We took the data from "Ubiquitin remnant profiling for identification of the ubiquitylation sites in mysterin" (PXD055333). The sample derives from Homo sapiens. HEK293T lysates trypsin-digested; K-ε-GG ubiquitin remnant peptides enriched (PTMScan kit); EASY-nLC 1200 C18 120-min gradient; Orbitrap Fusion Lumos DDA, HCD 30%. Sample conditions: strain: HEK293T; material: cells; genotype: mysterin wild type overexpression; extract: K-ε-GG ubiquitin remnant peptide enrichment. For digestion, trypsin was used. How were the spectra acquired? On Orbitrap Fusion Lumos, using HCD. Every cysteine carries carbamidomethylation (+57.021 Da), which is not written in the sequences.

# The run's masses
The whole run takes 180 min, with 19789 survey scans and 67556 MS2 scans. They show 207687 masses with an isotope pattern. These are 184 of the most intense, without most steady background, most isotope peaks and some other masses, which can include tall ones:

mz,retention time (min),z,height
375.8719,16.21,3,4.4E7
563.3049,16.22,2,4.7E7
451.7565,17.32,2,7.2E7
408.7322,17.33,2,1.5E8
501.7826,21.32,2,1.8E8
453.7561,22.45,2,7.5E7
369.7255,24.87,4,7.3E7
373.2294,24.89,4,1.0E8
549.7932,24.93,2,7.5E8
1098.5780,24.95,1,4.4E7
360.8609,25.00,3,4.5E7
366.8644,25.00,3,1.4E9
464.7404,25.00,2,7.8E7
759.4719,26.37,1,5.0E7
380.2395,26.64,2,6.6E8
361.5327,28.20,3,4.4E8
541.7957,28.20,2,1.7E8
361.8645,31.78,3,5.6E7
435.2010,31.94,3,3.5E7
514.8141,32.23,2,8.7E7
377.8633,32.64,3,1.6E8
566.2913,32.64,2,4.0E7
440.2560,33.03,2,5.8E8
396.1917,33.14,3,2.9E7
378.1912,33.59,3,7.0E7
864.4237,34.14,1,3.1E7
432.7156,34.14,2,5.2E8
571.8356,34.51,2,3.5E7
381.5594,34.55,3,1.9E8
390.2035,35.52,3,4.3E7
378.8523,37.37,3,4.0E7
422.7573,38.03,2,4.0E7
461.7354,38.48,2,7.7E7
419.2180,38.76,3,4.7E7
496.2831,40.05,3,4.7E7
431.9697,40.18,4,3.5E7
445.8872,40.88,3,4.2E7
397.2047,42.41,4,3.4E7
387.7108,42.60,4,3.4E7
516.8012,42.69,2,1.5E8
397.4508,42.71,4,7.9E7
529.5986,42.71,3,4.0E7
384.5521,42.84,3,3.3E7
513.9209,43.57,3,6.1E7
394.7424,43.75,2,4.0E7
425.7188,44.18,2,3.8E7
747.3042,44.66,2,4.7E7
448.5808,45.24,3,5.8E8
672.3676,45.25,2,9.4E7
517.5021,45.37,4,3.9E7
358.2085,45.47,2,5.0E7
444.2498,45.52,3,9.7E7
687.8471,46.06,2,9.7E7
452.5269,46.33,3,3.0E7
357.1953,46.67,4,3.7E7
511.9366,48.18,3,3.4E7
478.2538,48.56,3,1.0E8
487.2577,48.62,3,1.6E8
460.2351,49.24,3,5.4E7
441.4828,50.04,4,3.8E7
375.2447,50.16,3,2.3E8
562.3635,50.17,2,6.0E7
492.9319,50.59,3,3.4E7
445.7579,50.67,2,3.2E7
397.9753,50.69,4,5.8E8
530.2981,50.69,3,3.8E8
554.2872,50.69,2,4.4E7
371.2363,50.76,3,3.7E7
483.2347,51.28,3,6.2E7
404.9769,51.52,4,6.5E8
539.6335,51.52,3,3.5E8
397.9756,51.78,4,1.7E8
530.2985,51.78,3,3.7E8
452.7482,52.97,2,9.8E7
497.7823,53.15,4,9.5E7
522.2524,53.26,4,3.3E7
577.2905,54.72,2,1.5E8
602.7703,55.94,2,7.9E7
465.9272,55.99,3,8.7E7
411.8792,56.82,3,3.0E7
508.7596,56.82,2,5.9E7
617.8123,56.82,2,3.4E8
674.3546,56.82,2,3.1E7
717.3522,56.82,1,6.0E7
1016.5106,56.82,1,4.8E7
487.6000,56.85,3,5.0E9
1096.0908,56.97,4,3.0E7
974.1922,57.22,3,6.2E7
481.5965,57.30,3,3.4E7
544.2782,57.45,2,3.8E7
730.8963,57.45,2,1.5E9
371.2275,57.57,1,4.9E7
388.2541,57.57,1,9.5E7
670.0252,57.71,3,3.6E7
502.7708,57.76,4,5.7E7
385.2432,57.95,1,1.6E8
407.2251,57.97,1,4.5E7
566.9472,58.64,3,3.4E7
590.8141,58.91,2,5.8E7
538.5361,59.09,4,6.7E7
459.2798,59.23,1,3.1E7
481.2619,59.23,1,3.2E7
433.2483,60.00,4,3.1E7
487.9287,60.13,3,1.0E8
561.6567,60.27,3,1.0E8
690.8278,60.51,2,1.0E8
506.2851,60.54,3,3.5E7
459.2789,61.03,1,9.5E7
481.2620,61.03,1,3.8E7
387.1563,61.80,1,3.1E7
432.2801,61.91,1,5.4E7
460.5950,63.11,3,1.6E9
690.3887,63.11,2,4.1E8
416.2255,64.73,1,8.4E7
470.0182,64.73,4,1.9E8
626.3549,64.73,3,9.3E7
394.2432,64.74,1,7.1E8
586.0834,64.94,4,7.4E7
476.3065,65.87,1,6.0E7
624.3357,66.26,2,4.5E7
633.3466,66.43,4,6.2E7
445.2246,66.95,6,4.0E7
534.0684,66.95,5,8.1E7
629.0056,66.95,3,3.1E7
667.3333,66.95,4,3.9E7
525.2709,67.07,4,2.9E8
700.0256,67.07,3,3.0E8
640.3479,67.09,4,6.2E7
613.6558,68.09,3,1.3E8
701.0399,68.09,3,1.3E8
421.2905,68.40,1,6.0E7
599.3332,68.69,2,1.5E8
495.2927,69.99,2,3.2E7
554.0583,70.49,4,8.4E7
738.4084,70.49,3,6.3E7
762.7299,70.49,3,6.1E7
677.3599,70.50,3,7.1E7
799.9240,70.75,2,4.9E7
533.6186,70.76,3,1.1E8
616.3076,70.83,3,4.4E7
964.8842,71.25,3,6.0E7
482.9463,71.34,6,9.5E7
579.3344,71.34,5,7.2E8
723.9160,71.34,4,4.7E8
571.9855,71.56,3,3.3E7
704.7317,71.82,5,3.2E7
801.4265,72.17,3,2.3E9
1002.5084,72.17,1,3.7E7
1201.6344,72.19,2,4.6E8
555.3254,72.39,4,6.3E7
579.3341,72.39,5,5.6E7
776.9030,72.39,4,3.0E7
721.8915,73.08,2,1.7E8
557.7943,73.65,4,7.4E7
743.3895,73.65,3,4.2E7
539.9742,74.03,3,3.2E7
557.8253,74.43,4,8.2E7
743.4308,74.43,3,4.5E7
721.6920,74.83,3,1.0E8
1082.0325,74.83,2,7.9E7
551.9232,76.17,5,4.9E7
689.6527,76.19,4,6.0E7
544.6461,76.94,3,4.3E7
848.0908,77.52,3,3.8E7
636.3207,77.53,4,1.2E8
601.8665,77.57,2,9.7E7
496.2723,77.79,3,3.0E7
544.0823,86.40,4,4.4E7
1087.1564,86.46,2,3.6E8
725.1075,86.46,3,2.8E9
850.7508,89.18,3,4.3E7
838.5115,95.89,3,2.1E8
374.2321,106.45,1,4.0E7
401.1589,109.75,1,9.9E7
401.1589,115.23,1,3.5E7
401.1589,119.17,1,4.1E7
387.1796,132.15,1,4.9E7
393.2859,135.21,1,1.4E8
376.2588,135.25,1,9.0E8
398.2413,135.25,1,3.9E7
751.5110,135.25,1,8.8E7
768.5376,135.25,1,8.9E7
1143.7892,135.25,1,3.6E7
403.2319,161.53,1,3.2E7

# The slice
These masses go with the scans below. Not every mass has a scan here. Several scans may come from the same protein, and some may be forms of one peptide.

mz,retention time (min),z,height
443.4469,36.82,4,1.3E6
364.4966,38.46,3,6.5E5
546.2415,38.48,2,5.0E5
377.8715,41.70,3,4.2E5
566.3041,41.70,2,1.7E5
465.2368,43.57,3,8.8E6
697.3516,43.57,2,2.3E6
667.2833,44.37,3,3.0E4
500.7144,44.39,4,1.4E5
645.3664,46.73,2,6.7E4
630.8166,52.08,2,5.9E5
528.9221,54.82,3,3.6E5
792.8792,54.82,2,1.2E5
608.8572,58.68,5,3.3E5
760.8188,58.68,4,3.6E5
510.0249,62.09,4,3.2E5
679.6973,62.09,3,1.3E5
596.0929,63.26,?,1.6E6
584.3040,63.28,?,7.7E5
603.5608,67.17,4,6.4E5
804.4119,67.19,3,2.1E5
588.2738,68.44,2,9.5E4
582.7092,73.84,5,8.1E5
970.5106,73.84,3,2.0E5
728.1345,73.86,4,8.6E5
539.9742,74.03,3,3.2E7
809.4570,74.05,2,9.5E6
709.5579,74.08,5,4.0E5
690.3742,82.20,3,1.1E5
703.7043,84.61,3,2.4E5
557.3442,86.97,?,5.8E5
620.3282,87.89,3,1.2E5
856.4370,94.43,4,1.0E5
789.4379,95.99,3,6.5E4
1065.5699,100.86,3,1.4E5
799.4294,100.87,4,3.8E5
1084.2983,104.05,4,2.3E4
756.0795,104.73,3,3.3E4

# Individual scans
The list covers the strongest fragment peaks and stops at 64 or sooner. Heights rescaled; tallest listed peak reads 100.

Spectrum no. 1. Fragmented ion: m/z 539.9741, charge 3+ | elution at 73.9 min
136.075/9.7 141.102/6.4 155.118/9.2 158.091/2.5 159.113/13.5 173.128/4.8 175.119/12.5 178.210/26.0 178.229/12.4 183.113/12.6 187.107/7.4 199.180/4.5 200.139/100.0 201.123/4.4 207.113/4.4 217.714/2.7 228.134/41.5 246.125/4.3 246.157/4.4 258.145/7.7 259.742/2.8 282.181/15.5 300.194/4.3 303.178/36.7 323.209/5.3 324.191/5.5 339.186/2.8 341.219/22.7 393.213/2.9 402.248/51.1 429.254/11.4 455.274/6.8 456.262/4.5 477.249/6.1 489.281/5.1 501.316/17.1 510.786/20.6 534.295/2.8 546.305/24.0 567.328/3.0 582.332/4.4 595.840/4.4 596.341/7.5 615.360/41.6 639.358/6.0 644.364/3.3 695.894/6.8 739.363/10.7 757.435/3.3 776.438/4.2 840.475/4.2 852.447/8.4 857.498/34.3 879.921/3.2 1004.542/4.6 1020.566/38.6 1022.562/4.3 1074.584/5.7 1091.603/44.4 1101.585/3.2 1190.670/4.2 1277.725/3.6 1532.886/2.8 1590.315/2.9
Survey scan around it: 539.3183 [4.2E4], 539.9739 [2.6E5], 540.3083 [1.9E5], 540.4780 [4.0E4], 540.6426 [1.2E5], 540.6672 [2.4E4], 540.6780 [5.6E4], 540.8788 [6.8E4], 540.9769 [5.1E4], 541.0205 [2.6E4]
Putative IDs: {"NLLSVAYK[+114.0429]NVVGAR": "99%"}
Identified fragments:
immonium Y	136.075
y1-NH3	158.091
SV-CO internal	159.113
LS-CO internal	173.128
y1	175.119
LS-H2O internal	183.113
SV internal	187.107
a2	200.139
LS internal	201.123
b2	228.134
y2	246.157
SVA internal	258.145
LSV-H2O internal	282.181
LSV internal	300.194
y3	303.178
b3-H2O	323.209
b3-NH3	324.191
b3	341.219
y4	402.248
y7 2+	429.254
K[+114.0429]NV internal	456.262
AYK[+114.0429] internal	477.249
y5	501.316
y8 2+	510.786
precursor-NH3 3+	534.295
y9 2+	546.305
y10 2+	595.840
y6	615.360
y11 2+	639.358
y12 2+	695.894
y7-NH3	840.475
y7	857.498
y8	1020.566
y9-NH3	1074.584
y9	1091.603
y10	1190.670

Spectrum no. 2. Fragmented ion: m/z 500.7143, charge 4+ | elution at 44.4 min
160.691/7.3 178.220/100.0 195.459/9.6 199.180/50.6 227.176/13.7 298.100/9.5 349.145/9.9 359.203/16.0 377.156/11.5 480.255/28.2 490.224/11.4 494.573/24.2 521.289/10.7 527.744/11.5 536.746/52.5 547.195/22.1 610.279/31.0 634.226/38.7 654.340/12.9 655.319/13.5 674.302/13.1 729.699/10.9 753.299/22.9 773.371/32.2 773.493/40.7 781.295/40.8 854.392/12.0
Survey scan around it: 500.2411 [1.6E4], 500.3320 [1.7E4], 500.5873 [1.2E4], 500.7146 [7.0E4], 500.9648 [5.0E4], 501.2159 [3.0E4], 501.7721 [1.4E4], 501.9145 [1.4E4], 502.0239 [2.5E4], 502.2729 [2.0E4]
Putative IDs: {"CRDDSFFGETSHNYHK": "90%"}
Identified fragments:
y9-H2O 2+	527.744
y9 2+	536.746
b4	547.195
y10 2+	610.279
b5	634.226
a6	753.299
b6	781.295

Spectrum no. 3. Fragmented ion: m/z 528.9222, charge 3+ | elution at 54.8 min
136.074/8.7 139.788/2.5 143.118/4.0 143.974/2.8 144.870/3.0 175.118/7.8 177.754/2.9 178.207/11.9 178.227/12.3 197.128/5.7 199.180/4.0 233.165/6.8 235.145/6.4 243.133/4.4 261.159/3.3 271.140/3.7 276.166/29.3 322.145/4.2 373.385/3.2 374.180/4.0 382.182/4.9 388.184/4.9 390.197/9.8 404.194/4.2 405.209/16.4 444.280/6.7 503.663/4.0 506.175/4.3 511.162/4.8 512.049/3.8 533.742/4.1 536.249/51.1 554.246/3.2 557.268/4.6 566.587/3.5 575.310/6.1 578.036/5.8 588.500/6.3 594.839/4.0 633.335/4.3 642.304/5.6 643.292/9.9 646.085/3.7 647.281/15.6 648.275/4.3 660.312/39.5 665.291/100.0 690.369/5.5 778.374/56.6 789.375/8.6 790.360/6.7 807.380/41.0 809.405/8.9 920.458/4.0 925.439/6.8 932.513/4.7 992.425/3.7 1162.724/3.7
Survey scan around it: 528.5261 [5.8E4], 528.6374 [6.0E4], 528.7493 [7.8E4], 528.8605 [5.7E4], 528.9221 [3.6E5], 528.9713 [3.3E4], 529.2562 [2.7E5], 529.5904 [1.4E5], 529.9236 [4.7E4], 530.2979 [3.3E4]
Putative IDs: {"MK[+114.0429]SQAFIEMETR": "98%"}
Identified fragments:
y1	175.118
FI-CO internal	233.165
IE internal	243.133
FI internal	261.159
y2	276.166
b5-NH3 2+	322.145
y3-NH3	388.184
b6 2+	404.194
y3	405.209
y4	536.249
b5-H2O	642.304
y5-H2O	647.281
b5	660.312
y5	665.291
y6	778.374
b6-H2O	789.375
b6-NH3	790.360
b6	807.380
b7	920.458
y7	925.439

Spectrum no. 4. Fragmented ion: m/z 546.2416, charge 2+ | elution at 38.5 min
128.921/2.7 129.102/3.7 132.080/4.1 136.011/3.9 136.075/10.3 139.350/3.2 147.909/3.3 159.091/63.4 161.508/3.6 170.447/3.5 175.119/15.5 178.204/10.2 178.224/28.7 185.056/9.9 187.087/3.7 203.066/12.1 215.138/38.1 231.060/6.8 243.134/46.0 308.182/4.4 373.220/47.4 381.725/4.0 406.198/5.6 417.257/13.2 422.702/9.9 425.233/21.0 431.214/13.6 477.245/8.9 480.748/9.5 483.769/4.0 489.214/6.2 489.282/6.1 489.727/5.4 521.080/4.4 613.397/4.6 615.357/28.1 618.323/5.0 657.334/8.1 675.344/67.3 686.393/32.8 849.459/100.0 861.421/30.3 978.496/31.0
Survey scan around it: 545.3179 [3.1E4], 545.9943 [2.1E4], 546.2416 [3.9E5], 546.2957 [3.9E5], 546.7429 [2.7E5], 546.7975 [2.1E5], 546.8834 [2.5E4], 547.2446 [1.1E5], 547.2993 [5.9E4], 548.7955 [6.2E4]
Putative IDs: {"DDWEEK[+114.0429]R": "95%"}
Identified fragments:
immonium W	159.091
y1	175.119
a2	203.066
b2	231.060
y2	417.257
y5-NH3 2+	422.702
y5 2+	431.214
y4-H2O	657.334
y4	675.344
y5	861.421

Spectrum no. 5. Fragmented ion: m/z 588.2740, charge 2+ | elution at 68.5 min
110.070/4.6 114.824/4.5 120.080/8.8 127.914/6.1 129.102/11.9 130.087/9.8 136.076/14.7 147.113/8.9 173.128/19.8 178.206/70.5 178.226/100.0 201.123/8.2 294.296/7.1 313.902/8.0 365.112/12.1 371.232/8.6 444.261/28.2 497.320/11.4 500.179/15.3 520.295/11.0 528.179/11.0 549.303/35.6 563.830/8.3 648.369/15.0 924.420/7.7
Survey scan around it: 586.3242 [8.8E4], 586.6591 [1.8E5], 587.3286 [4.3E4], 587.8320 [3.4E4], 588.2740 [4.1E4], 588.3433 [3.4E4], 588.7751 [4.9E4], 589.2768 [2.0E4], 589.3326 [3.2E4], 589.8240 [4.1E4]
Putative IDs: unassigned

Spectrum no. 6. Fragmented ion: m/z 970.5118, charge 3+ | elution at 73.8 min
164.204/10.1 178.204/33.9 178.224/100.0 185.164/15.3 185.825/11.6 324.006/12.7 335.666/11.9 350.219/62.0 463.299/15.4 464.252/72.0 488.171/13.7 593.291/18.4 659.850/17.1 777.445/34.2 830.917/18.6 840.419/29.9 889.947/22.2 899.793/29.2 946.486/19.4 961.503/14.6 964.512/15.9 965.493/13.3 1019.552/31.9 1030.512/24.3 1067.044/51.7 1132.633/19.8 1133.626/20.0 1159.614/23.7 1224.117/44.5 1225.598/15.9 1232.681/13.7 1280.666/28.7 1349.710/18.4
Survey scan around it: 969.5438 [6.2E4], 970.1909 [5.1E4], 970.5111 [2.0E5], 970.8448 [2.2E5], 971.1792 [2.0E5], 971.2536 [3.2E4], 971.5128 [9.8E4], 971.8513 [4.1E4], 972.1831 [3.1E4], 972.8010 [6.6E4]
Putative IDs: {"VIHLSNLPHSGYSDSAVLK[+114.0429]LAEPYGK": "90%"}
Identified fragments:
a2	185.164
b3	350.219
b4	463.299
y4	464.252
y5	593.291
b12 2+	659.850
b16-H2O 2+	830.917
y24 3+	899.793
precursor-H2O 3+	964.512
y8	1019.552
b19 2+	1067.044
y9	1132.633
y9 isotope	1133.626
y22 2+	1224.117
y23 2+	1280.666

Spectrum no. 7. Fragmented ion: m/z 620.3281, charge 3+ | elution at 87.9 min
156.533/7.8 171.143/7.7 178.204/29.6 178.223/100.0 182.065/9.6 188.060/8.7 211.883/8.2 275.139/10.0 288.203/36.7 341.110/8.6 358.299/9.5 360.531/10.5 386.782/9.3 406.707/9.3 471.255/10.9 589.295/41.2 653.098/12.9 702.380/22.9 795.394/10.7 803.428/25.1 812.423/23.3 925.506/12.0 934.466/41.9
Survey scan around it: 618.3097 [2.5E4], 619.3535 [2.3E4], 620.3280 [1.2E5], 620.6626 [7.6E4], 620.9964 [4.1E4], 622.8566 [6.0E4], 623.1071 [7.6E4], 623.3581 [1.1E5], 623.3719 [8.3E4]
Putative IDs: {"DLK[+114.0429]AGNVLMTLEGDIR": "90%"}
Identified fragments:
y2	288.203
b3	471.255
y5	589.295
y6	702.380
b7-NH3	795.394
y7	803.428
b7	812.423
b8	925.506
y8	934.466

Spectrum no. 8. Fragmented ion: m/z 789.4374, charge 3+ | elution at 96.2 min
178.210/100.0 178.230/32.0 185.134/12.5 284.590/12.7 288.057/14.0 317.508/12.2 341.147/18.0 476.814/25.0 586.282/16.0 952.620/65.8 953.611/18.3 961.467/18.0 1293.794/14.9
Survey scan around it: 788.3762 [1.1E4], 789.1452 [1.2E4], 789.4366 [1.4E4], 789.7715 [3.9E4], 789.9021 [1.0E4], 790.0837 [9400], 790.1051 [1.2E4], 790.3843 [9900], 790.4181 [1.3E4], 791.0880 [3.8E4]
Putative IDs: {"YPEDK[+114.0429]ITPENLPQILLQLK": "60%"}
Identified fragments:
PEN internal	341.147
y8 2+	476.814
y8	952.620
b7	961.467

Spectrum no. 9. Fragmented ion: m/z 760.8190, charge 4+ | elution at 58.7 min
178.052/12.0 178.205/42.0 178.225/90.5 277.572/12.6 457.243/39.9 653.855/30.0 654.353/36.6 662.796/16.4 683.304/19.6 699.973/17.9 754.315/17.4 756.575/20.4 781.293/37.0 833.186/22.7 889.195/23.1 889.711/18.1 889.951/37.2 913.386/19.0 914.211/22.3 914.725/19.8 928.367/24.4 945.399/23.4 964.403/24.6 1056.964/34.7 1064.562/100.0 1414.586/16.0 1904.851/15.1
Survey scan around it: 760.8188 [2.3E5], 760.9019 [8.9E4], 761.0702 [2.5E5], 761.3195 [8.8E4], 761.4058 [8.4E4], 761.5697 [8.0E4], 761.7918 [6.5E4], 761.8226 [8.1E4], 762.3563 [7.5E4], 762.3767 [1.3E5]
Putative IDs: {"CRDDSFFGETSHNYHK[+114.0429]FDSEYER": "90%"}
Identified fragments:
y9 2+	662.796
y5	683.304
precursor-NH3 4+	756.575
b6	781.293
y13 2+	913.386
b7	928.367
y7	945.399
y16 2+	1056.964

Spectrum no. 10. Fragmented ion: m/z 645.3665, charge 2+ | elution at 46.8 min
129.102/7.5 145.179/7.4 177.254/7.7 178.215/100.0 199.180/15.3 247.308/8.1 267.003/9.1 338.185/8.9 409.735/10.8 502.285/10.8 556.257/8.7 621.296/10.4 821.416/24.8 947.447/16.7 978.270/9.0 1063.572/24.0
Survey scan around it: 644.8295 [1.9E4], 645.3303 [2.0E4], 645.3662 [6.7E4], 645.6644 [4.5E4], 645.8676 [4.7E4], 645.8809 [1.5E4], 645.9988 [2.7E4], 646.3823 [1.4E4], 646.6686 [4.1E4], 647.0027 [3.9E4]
Putative IDs: {"LIK[+114.0429]SISVCQK": "90%"}
Identified fragments:
y1-H2O	129.102
a2	199.180
y5	621.296
y7	821.416
y8	1063.572

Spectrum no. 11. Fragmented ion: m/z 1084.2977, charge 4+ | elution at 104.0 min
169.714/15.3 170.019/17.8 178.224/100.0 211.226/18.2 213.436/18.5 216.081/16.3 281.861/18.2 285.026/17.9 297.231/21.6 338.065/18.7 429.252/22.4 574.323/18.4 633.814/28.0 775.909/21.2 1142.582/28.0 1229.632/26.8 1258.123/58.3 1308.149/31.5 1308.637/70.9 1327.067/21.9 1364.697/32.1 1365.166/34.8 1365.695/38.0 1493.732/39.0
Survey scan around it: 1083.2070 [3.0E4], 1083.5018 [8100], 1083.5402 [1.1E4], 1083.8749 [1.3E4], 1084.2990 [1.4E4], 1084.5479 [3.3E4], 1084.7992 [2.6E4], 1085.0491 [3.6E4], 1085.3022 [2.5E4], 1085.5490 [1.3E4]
Putative IDs: unassigned

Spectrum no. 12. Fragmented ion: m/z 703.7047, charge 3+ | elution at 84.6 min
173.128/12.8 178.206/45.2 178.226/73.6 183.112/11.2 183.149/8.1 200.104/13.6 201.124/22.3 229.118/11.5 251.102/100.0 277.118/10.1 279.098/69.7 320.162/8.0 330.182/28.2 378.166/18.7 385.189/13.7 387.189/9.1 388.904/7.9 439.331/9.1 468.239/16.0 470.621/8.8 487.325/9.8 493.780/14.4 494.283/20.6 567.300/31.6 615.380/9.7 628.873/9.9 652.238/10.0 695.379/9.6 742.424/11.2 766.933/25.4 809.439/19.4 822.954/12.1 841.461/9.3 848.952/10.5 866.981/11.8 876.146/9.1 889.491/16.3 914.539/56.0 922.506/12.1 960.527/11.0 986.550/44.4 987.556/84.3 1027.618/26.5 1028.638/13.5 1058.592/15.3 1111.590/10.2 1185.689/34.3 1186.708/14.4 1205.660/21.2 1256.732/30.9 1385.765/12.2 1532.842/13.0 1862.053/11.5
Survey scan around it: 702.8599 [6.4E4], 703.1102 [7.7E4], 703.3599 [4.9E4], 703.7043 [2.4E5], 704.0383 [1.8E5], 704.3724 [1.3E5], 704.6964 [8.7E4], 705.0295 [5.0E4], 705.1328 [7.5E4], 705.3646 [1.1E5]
Putative IDs: {"DYVAQFEASALGK[+114.0429]QLNLK": "98%"}
Identified fragments:
a2	251.102
b2	279.098
b3	378.166
y4	487.325
y5	615.380
y11 2+	628.873
y13 2+	766.933
y7	914.539
y8	1027.618
y10	1185.689
y11	1256.732
y12	1385.765
y13	1532.842

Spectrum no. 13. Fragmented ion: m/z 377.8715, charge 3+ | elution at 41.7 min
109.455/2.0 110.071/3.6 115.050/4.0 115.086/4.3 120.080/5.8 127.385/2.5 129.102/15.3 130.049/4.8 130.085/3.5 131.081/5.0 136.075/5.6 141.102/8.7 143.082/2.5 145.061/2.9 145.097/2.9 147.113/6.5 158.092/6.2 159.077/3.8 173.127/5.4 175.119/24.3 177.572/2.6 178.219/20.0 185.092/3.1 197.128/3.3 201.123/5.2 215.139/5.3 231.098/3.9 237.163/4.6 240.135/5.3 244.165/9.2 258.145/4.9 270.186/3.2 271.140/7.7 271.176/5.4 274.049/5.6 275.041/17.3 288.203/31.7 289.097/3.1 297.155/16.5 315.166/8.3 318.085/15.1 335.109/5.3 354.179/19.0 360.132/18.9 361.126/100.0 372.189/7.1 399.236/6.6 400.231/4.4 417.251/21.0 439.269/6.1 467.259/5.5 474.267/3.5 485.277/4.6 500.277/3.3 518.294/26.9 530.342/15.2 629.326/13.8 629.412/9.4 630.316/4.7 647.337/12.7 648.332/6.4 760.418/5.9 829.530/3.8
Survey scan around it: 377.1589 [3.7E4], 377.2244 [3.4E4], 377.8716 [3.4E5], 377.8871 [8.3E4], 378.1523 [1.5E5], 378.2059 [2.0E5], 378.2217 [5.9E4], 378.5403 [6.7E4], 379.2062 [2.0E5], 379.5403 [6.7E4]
Putative IDs: {"EK[+114.0429]IETELR": "98%"}
Identified fragments:
y1-NH3	158.092
y1	175.119
y2-NH3	271.176
y2	288.203
y5-H2O 2+	315.166
b2-H2O	354.179
b2	372.189
y3-H2O	399.236
y3	417.251
b3-H2O	467.259
b3	485.277
y4-H2O	500.277
y4	518.294
y5-H2O	629.326
y5-NH3	630.316
y5	647.337
y6	760.418

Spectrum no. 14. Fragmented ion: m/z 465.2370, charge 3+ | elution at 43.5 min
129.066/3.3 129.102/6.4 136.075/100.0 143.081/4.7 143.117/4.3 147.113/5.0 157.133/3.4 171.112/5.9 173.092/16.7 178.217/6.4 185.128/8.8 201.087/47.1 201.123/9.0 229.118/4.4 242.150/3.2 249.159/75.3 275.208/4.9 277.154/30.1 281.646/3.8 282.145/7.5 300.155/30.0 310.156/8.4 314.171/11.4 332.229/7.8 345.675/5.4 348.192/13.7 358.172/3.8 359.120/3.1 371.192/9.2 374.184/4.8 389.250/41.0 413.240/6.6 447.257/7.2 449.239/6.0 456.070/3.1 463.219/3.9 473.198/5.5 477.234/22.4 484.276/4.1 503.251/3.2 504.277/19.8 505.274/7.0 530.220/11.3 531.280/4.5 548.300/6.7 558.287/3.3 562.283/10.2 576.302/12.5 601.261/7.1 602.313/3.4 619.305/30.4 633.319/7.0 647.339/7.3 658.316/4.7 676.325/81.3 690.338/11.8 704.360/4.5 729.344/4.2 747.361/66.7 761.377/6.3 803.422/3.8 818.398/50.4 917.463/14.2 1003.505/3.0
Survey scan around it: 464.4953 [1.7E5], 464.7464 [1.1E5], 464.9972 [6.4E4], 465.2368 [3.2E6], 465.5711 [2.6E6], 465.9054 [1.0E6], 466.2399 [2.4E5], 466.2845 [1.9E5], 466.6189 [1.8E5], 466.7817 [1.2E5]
Putative IDs: {"YLAEVAAGDDK[+114.0429]K": "99%"}
Identified fragments:
AG internal	129.066
y1-H2O	129.102
immonium Y	136.075
AA internal	143.081
VA-CO internal	143.117
y1	147.113
LA-CO internal	157.133
VA internal	171.112
AE-CO internal	173.092
LA internal	185.128
AE internal	201.087
EV-CO internal	201.123
EV internal	229.118
VAA internal	242.150
a2	249.159
b2	277.154
AEV-H2O internal	282.145
AEV internal	300.155
y4 2+	310.156
LAE internal	314.171
b3	348.192
DK[+114.0429] internal	358.172
AGDD internal	359.120
AEVA internal	371.192
y6 2+	374.184
y2	389.250
LAEV internal	413.240
a4	449.239
DDK[+114.0429] internal	473.198
b4	477.234
y3	504.277
GDDK[+114.0429] internal	530.220
b5-H2O	558.287
b5	576.302
y4	619.305
b6	647.339
y5-H2O	658.316
y5	676.325
y6	747.361
y7	818.398
y8	917.463

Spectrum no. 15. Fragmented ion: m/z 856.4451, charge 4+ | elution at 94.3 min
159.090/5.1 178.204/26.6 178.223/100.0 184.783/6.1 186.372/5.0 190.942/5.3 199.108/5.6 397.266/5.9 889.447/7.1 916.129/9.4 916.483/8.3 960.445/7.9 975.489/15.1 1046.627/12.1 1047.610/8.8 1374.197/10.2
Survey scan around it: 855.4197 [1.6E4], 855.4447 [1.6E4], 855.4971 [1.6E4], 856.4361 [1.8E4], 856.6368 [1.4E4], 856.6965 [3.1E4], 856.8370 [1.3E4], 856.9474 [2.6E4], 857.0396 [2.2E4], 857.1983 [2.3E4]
Putative IDs: unassigned

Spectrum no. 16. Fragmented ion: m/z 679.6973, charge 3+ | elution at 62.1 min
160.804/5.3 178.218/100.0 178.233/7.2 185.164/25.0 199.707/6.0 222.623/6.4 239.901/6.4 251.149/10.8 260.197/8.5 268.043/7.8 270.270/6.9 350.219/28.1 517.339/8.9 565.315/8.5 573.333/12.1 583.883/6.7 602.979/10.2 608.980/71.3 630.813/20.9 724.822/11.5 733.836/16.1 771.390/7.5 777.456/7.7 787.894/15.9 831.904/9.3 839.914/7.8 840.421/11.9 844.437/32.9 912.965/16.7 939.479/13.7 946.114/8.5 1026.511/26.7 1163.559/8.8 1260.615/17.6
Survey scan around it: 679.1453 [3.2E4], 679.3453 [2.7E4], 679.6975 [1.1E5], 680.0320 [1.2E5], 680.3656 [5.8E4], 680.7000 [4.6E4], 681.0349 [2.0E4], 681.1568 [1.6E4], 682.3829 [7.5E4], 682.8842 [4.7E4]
Against scan 6, this peptide measures about 872.44 Da lighter. Recurring here: that scan's b3. Moved by the same mass, divided by the ion's charge: scan 6's y9 to 260.197 (y2 here), y22 2+ to 787.894 (y15 2+ here), y23 2+ to 844.437 (y16 2+ here), y24 3+ to 608.980 (y17 3+ here).
Putative IDs: {"VIHLSNLPHSGYSDSAVLK": "99%"}
Identified fragments:
a2	185.164
IH internal	251.149
y2	260.197
b3	350.219
y5	517.339
y17 3+	608.980
y12 2+	630.813
b7	777.456
y15 2+	787.894
b16 2+	839.914
b16 2+ isotope	840.421
y16 2+	844.437
y17 2+	912.965
y9	939.479
y10	1026.511
y11	1163.559
y12	1260.615

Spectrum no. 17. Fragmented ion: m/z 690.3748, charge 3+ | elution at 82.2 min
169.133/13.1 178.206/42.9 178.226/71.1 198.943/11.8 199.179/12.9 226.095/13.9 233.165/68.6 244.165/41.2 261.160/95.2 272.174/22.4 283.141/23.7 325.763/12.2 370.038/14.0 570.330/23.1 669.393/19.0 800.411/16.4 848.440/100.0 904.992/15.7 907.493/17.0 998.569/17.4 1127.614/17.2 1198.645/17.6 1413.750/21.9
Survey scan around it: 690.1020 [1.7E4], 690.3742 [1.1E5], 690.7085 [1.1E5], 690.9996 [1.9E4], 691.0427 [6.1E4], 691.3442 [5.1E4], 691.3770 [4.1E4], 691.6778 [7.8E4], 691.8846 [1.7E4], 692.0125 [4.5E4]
Putative IDs: {"FLIPNASQAESK[+114.0429]VFYLK": "99%"}
Identified fragments:
a2	233.165
b2	261.160
PNA internal	283.141
y4	570.330
y5	669.393
y14 2+	848.440
y15 2+	904.992
y7	998.569
y8	1127.614
y9	1198.645
y11	1413.750

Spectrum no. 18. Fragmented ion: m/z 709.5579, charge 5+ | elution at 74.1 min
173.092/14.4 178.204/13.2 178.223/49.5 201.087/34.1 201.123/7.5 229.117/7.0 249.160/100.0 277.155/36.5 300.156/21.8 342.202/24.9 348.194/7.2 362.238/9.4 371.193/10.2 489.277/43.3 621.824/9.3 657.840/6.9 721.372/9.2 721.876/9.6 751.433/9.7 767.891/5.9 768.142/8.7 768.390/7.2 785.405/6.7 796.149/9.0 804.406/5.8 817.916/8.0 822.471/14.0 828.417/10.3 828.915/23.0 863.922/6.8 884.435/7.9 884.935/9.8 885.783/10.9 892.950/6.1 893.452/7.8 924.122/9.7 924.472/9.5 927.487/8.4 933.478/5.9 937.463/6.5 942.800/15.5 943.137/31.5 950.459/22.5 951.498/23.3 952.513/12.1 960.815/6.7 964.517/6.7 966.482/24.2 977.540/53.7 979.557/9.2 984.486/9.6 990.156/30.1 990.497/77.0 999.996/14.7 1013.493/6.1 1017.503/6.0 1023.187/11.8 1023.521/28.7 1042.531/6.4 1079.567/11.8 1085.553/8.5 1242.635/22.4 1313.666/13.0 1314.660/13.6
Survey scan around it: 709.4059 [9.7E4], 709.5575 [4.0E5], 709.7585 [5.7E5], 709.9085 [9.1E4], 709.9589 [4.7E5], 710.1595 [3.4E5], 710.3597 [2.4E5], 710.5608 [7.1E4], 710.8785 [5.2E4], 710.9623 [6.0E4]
Putative IDs: {"YLAEVAAGDDK[+114.0429]KGIVDQSQQAYQEAFEISKK": "55%", "YLAEVAAGDDKK[+114.0429]GIVDQSQQAYQEAFEISKK": "45%"}
Identified fragments (first sequence):
a2	249.160
b2	277.155
AEV internal	300.156
b3	348.194
y3	362.238
AEVA internal	371.193
y10 2+	621.824
y12 2+	721.372
y12 2+ isotope	721.876
y6	751.433
y13 2+	785.405
y7	822.471
y14 2+	828.915
y15-NH3 2+	884.435
y15-NH3 2+ isotope	884.935
y15 2+	892.950
y15 2+ isotope	893.452
y24 3+	942.800
y24 3+ isotope	943.137
y16 2+	950.459
y8	951.498
y25 3+	966.482
y26 3+	990.156
y26 3+ isotope	990.497
y17 2+	999.996
y27 3+	1023.187
y27 3+ isotope	1023.521
y9	1079.567
y10	1242.635
y11	1313.666
y11 isotope	1314.660

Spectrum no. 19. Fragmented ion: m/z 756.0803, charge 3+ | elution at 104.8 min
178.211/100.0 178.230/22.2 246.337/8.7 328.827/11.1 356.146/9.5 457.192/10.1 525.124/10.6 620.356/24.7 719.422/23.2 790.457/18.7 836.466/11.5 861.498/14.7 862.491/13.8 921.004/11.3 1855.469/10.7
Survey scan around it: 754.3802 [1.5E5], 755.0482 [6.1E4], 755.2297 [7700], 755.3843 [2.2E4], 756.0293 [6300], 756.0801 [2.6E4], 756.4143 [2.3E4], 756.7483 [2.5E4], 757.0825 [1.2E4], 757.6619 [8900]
Putative IDs: {"GK[+114.0429]FIYITPEELAAVANFIR": "90%"}
Identified fragments:
PEE internal	356.146
TPEE internal	457.192
y5	620.356
y6	719.422
y7	790.457
b6	836.466
y8	861.498

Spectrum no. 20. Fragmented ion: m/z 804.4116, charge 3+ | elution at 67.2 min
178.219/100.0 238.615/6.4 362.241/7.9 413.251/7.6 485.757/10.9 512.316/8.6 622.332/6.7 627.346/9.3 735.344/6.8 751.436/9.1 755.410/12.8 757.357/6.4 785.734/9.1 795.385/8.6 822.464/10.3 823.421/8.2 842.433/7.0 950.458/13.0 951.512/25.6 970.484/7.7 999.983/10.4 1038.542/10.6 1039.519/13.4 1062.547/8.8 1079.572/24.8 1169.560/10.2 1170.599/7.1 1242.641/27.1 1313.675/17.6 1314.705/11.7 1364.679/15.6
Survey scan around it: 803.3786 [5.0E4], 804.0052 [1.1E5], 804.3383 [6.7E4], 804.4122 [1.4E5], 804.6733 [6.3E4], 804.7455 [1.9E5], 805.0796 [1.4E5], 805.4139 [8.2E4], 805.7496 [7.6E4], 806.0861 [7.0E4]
Putative IDs: {"K[+114.0429]GIVDQSQQAYQEAFEISKK": "99%"}
Identified fragments:
y3	362.241
b3	413.251
b8 2+	485.757
b4	512.316
b5	627.346
y6	751.436
b6	755.410
b13 2+	795.385
y7	822.464
b7	842.433
y16 2+	950.458
y8	951.512
b8	970.484
y17 2+	999.983
y9-NH3	1062.547
y9	1079.572
y10	1242.641
y11	1313.675

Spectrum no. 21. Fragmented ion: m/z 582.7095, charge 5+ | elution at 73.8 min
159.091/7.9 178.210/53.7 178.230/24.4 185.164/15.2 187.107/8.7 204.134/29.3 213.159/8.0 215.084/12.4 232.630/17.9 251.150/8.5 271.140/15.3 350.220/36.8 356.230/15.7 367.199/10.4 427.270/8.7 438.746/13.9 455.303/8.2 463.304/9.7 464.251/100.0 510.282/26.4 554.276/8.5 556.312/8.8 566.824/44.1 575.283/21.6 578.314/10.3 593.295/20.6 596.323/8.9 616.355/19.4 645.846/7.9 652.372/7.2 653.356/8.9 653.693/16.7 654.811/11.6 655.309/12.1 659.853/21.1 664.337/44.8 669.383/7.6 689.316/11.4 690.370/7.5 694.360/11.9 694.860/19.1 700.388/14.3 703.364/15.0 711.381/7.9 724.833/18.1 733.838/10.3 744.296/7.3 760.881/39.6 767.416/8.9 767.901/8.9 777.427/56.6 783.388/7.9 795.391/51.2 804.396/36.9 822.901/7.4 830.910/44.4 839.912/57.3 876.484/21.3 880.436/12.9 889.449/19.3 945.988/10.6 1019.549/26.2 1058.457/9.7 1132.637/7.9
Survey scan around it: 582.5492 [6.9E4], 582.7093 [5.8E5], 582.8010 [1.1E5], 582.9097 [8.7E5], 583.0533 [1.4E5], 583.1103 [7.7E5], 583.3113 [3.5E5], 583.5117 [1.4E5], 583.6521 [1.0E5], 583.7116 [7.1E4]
Same neutral mass as scan 6, at another charge and at about the same time. Shared peaks include that scan's b3, b4, b12 2+, y4, y5, y8 and y9.
Putative IDs: {"VIHLSNLPHSGYSDSAVLK[+114.0429]LAEPYGK": "99%"}
Identified fragments:
a2	185.164
y2-NH3	187.107
y2	204.134
b2	213.159
y4 2+	232.630
IH internal	251.150
b3	350.220
LK[+114.0429] internal	356.230
y3	367.199
K[+114.0429]LA internal	427.270
b4	463.304
y4	464.251
y8 2+	510.282
K[+114.0429]LAE internal	556.312
y9 2+	566.824
y5-H2O	575.283
b11 2+	578.314
y5	593.295
y10 2+	616.355
b12 2+	659.853
y6	664.337
b13-H2O 2+	694.360
b13-NH3 2+	694.860
b13 2+	703.364
b14 2+	760.881
b15-H2O 2+	795.391
b15 2+	804.396
b16-H2O 2+	830.910
b16 2+	839.912
b17-H2O 2+	880.436
b17 2+	889.449
b18 2+	945.988
y8	1019.549
y9	1132.637

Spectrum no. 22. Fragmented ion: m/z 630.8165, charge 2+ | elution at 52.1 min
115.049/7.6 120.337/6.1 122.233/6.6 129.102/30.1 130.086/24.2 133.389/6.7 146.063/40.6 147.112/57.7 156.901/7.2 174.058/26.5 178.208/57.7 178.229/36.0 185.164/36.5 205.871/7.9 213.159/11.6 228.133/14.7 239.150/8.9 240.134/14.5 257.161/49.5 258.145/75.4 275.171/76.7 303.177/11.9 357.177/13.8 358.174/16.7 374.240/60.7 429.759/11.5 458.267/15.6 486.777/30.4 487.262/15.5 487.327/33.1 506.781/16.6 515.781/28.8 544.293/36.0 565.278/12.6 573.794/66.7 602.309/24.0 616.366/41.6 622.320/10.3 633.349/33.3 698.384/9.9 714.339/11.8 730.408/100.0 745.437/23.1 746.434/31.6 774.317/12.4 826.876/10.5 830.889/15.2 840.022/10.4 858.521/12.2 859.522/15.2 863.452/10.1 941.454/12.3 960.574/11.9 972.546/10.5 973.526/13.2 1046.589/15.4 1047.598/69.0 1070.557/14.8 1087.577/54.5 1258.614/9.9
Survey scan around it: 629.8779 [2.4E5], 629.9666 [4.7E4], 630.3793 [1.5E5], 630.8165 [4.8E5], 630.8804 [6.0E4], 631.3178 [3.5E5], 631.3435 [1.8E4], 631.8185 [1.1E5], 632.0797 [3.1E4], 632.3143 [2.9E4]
Putative IDs: {"[+42.0106]-MDK[+114.0429]NELVQK": "99%"}
Identified fragments:
y1-H2O	129.102
y1-NH3	130.086
a1	146.063
y1	147.112
b1	174.058
LV-CO internal	185.164
LV internal	213.159
VQ internal	228.133
y2-H2O	257.161
y2-NH3	258.145
y2	275.171
NEL internal	357.177
DK[+114.0429] internal	358.174
y3	374.240
y7 2+	486.777
y4	487.327
y8 2+	544.293
y5	616.366
y6	730.408
b5	774.317
y7	972.546
y8-NH3	1070.557
y8	1087.577

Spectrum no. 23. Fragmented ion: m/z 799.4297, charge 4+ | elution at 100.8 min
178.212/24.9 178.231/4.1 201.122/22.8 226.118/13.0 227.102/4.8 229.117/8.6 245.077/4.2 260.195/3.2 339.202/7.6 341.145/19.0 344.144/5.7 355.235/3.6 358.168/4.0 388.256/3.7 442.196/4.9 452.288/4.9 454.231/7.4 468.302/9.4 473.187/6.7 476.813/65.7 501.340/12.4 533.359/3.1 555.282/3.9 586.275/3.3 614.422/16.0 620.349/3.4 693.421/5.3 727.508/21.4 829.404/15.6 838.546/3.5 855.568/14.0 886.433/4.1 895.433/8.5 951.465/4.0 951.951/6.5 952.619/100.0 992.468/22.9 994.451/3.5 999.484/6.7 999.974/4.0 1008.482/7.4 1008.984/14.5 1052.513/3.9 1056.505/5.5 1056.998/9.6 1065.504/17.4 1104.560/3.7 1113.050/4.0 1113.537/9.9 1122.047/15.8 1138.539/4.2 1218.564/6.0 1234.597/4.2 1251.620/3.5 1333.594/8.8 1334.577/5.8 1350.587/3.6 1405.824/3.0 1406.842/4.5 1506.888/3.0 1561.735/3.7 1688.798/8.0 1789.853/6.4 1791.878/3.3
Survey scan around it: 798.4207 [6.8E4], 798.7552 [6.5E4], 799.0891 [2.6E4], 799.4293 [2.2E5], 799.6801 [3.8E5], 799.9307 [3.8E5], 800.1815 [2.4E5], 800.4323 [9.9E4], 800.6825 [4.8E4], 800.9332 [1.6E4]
Putative IDs: {"DLDELSRYPEDK[+114.0429]ITPENLPQILLQLK": "99%"}
Identified fragments:
a2	201.122
PQ internal	226.118
PE internal	227.102
b2	229.117
DE internal	245.077
y2	260.195
LPQ internal	339.202
PEN internal	341.145
b3	344.144
QIL internal	355.235
y3	388.256
TPEN internal	442.196
LPQI internal	452.288
PENL internal	454.231
y8-NH3 2+	468.302
b4	473.187
y8 2+	476.813
y4	501.340
y9 2+	533.359
b5	586.275
y5	614.422
y6	727.508
b7	829.404
y7-NH3	838.546
y7	855.568
b14-H2O 2+	886.433
b14 2+	895.433
y8	952.619
b8	992.468
b16-H2O 2+	999.484
b16-NH3 2+	999.974
b16 2+	1008.482
b16 2+ isotope	1008.984
b17-H2O 2+	1056.505
b17-NH3 2+	1056.998
b17 2+	1065.504
b18-H2O 2+	1113.050
b18-NH3 2+	1113.537
b18 2+	1122.047
b10	1218.564
b20 2+	1234.597
b11	1333.594
y13	1506.888
b13	1688.798
b14	1789.853

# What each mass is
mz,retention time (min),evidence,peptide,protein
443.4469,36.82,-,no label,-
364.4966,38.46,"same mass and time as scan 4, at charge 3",DDWEEK[+114.0429]R,MATR3
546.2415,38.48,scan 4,DDWEEK[+114.0429]R,MATR3
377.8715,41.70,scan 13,EK[+114.0429]IETELR,YWHAZ
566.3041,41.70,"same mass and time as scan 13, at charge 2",EK[+114.0429]IETELR,YWHAZ
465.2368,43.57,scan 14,YLAEVAAGDDK[+114.0429]K,YWHAZ
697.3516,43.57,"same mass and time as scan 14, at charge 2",YLAEVAAGDDK[+114.0429]K,YWHAZ
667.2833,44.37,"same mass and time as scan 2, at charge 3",CRDDSFFGETSHNYHK,MATR3
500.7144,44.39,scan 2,CRDDSFFGETSHNYHK,MATR3
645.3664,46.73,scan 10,LIK[+114.0429]SISVCQK,PRC1
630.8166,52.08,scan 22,[+42.0106]-MDK[+114.0429]NELVQK,YWHAZ
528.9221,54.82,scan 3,MK[+114.0429]SQAFIEMETR,MATR3
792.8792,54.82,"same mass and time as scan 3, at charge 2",MK[+114.0429]SQAFIEMETR,MATR3
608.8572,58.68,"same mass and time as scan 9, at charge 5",CRDDSFFGETSHNYHK[+114.0429]FDSEYER,MATR3
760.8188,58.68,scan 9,CRDDSFFGETSHNYHK[+114.0429]FDSEYER,MATR3
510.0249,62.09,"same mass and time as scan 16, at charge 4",VIHLSNLPHSGYSDSAVLK,MATR3
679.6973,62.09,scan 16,VIHLSNLPHSGYSDSAVLK,MATR3
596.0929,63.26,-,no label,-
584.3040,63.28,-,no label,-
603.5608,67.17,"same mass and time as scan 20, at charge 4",K[+114.0429]GIVDQSQQAYQEAFEISKK,YWHAZ
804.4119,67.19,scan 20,K[+114.0429]GIVDQSQQAYQEAFEISKK,YWHAZ
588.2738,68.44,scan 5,no label,-
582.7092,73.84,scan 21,VIHLSNLPHSGYSDSAVLK[+114.0429]LAEPYGK,MATR3
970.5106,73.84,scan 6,VIHLSNLPHSGYSDSAVLK[+114.0429]LAEPYGK,MATR3
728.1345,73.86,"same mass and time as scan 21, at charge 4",VIHLSNLPHSGYSDSAVLK[+114.0429]LAEPYGK,MATR3
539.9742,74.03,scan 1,NLLSVAYK[+114.0429]NVVGAR,YWHAZ (or a close relative)
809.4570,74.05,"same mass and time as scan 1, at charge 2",NLLSVAYK[+114.0429]NVVGAR,YWHAZ (or a close relative)
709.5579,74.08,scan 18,YLAEVAAGDDK[+114.0429]KGIVDQSQQAYQEAFEISKK (site uncertain),YWHAZ
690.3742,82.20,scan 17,FLIPNASQAESK[+114.0429]VFYLK,YWHAZ
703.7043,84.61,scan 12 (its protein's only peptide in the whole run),DYVAQFEASALGK[+114.0429]QLNLK,"APOA1 of Bos taurus, a contaminant (rests on one peptide)"
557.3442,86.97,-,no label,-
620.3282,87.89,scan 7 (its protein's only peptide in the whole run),DLK[+114.0429]AGNVLMTLEGDIR,STK10 (rests on one peptide)
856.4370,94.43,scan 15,no label,-
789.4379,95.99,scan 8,YPEDK[+114.0429]ITPENLPQILLQLK (uncertain),"MATR3, if the peptide is right"
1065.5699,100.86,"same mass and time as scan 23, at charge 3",DLDELSRYPEDK[+114.0429]ITPENLPQILLQLK,MATR3
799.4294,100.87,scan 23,DLDELSRYPEDK[+114.0429]ITPENLPQILLQLK,MATR3
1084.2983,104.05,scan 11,no label,-
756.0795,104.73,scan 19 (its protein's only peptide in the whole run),GK[+114.0429]FIYITPEELAAVANFIR,DDRGK1 (rests on one peptide)

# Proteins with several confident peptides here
- Scans 1, 13, 14, 17, 18, 20 and 22: 7 peptides of 14-3-3 protein zeta/delta (YWHAZ, P63104). These scans cover residues 1-9, 42-55, 84-91, 104-120 and 128-158 of its 245 residues. 1 of the peptides could also come from a close relative.
- Scans 2, 3, 4, 6, 9, 16, 21 and 23: 7 peptides of Matrin-3 (MATR3, P43243). These scans cover residues 121-146, 176-182, 230-252, 497-522 and 531-542 of its 847 residues. Scan 8 may belong here too.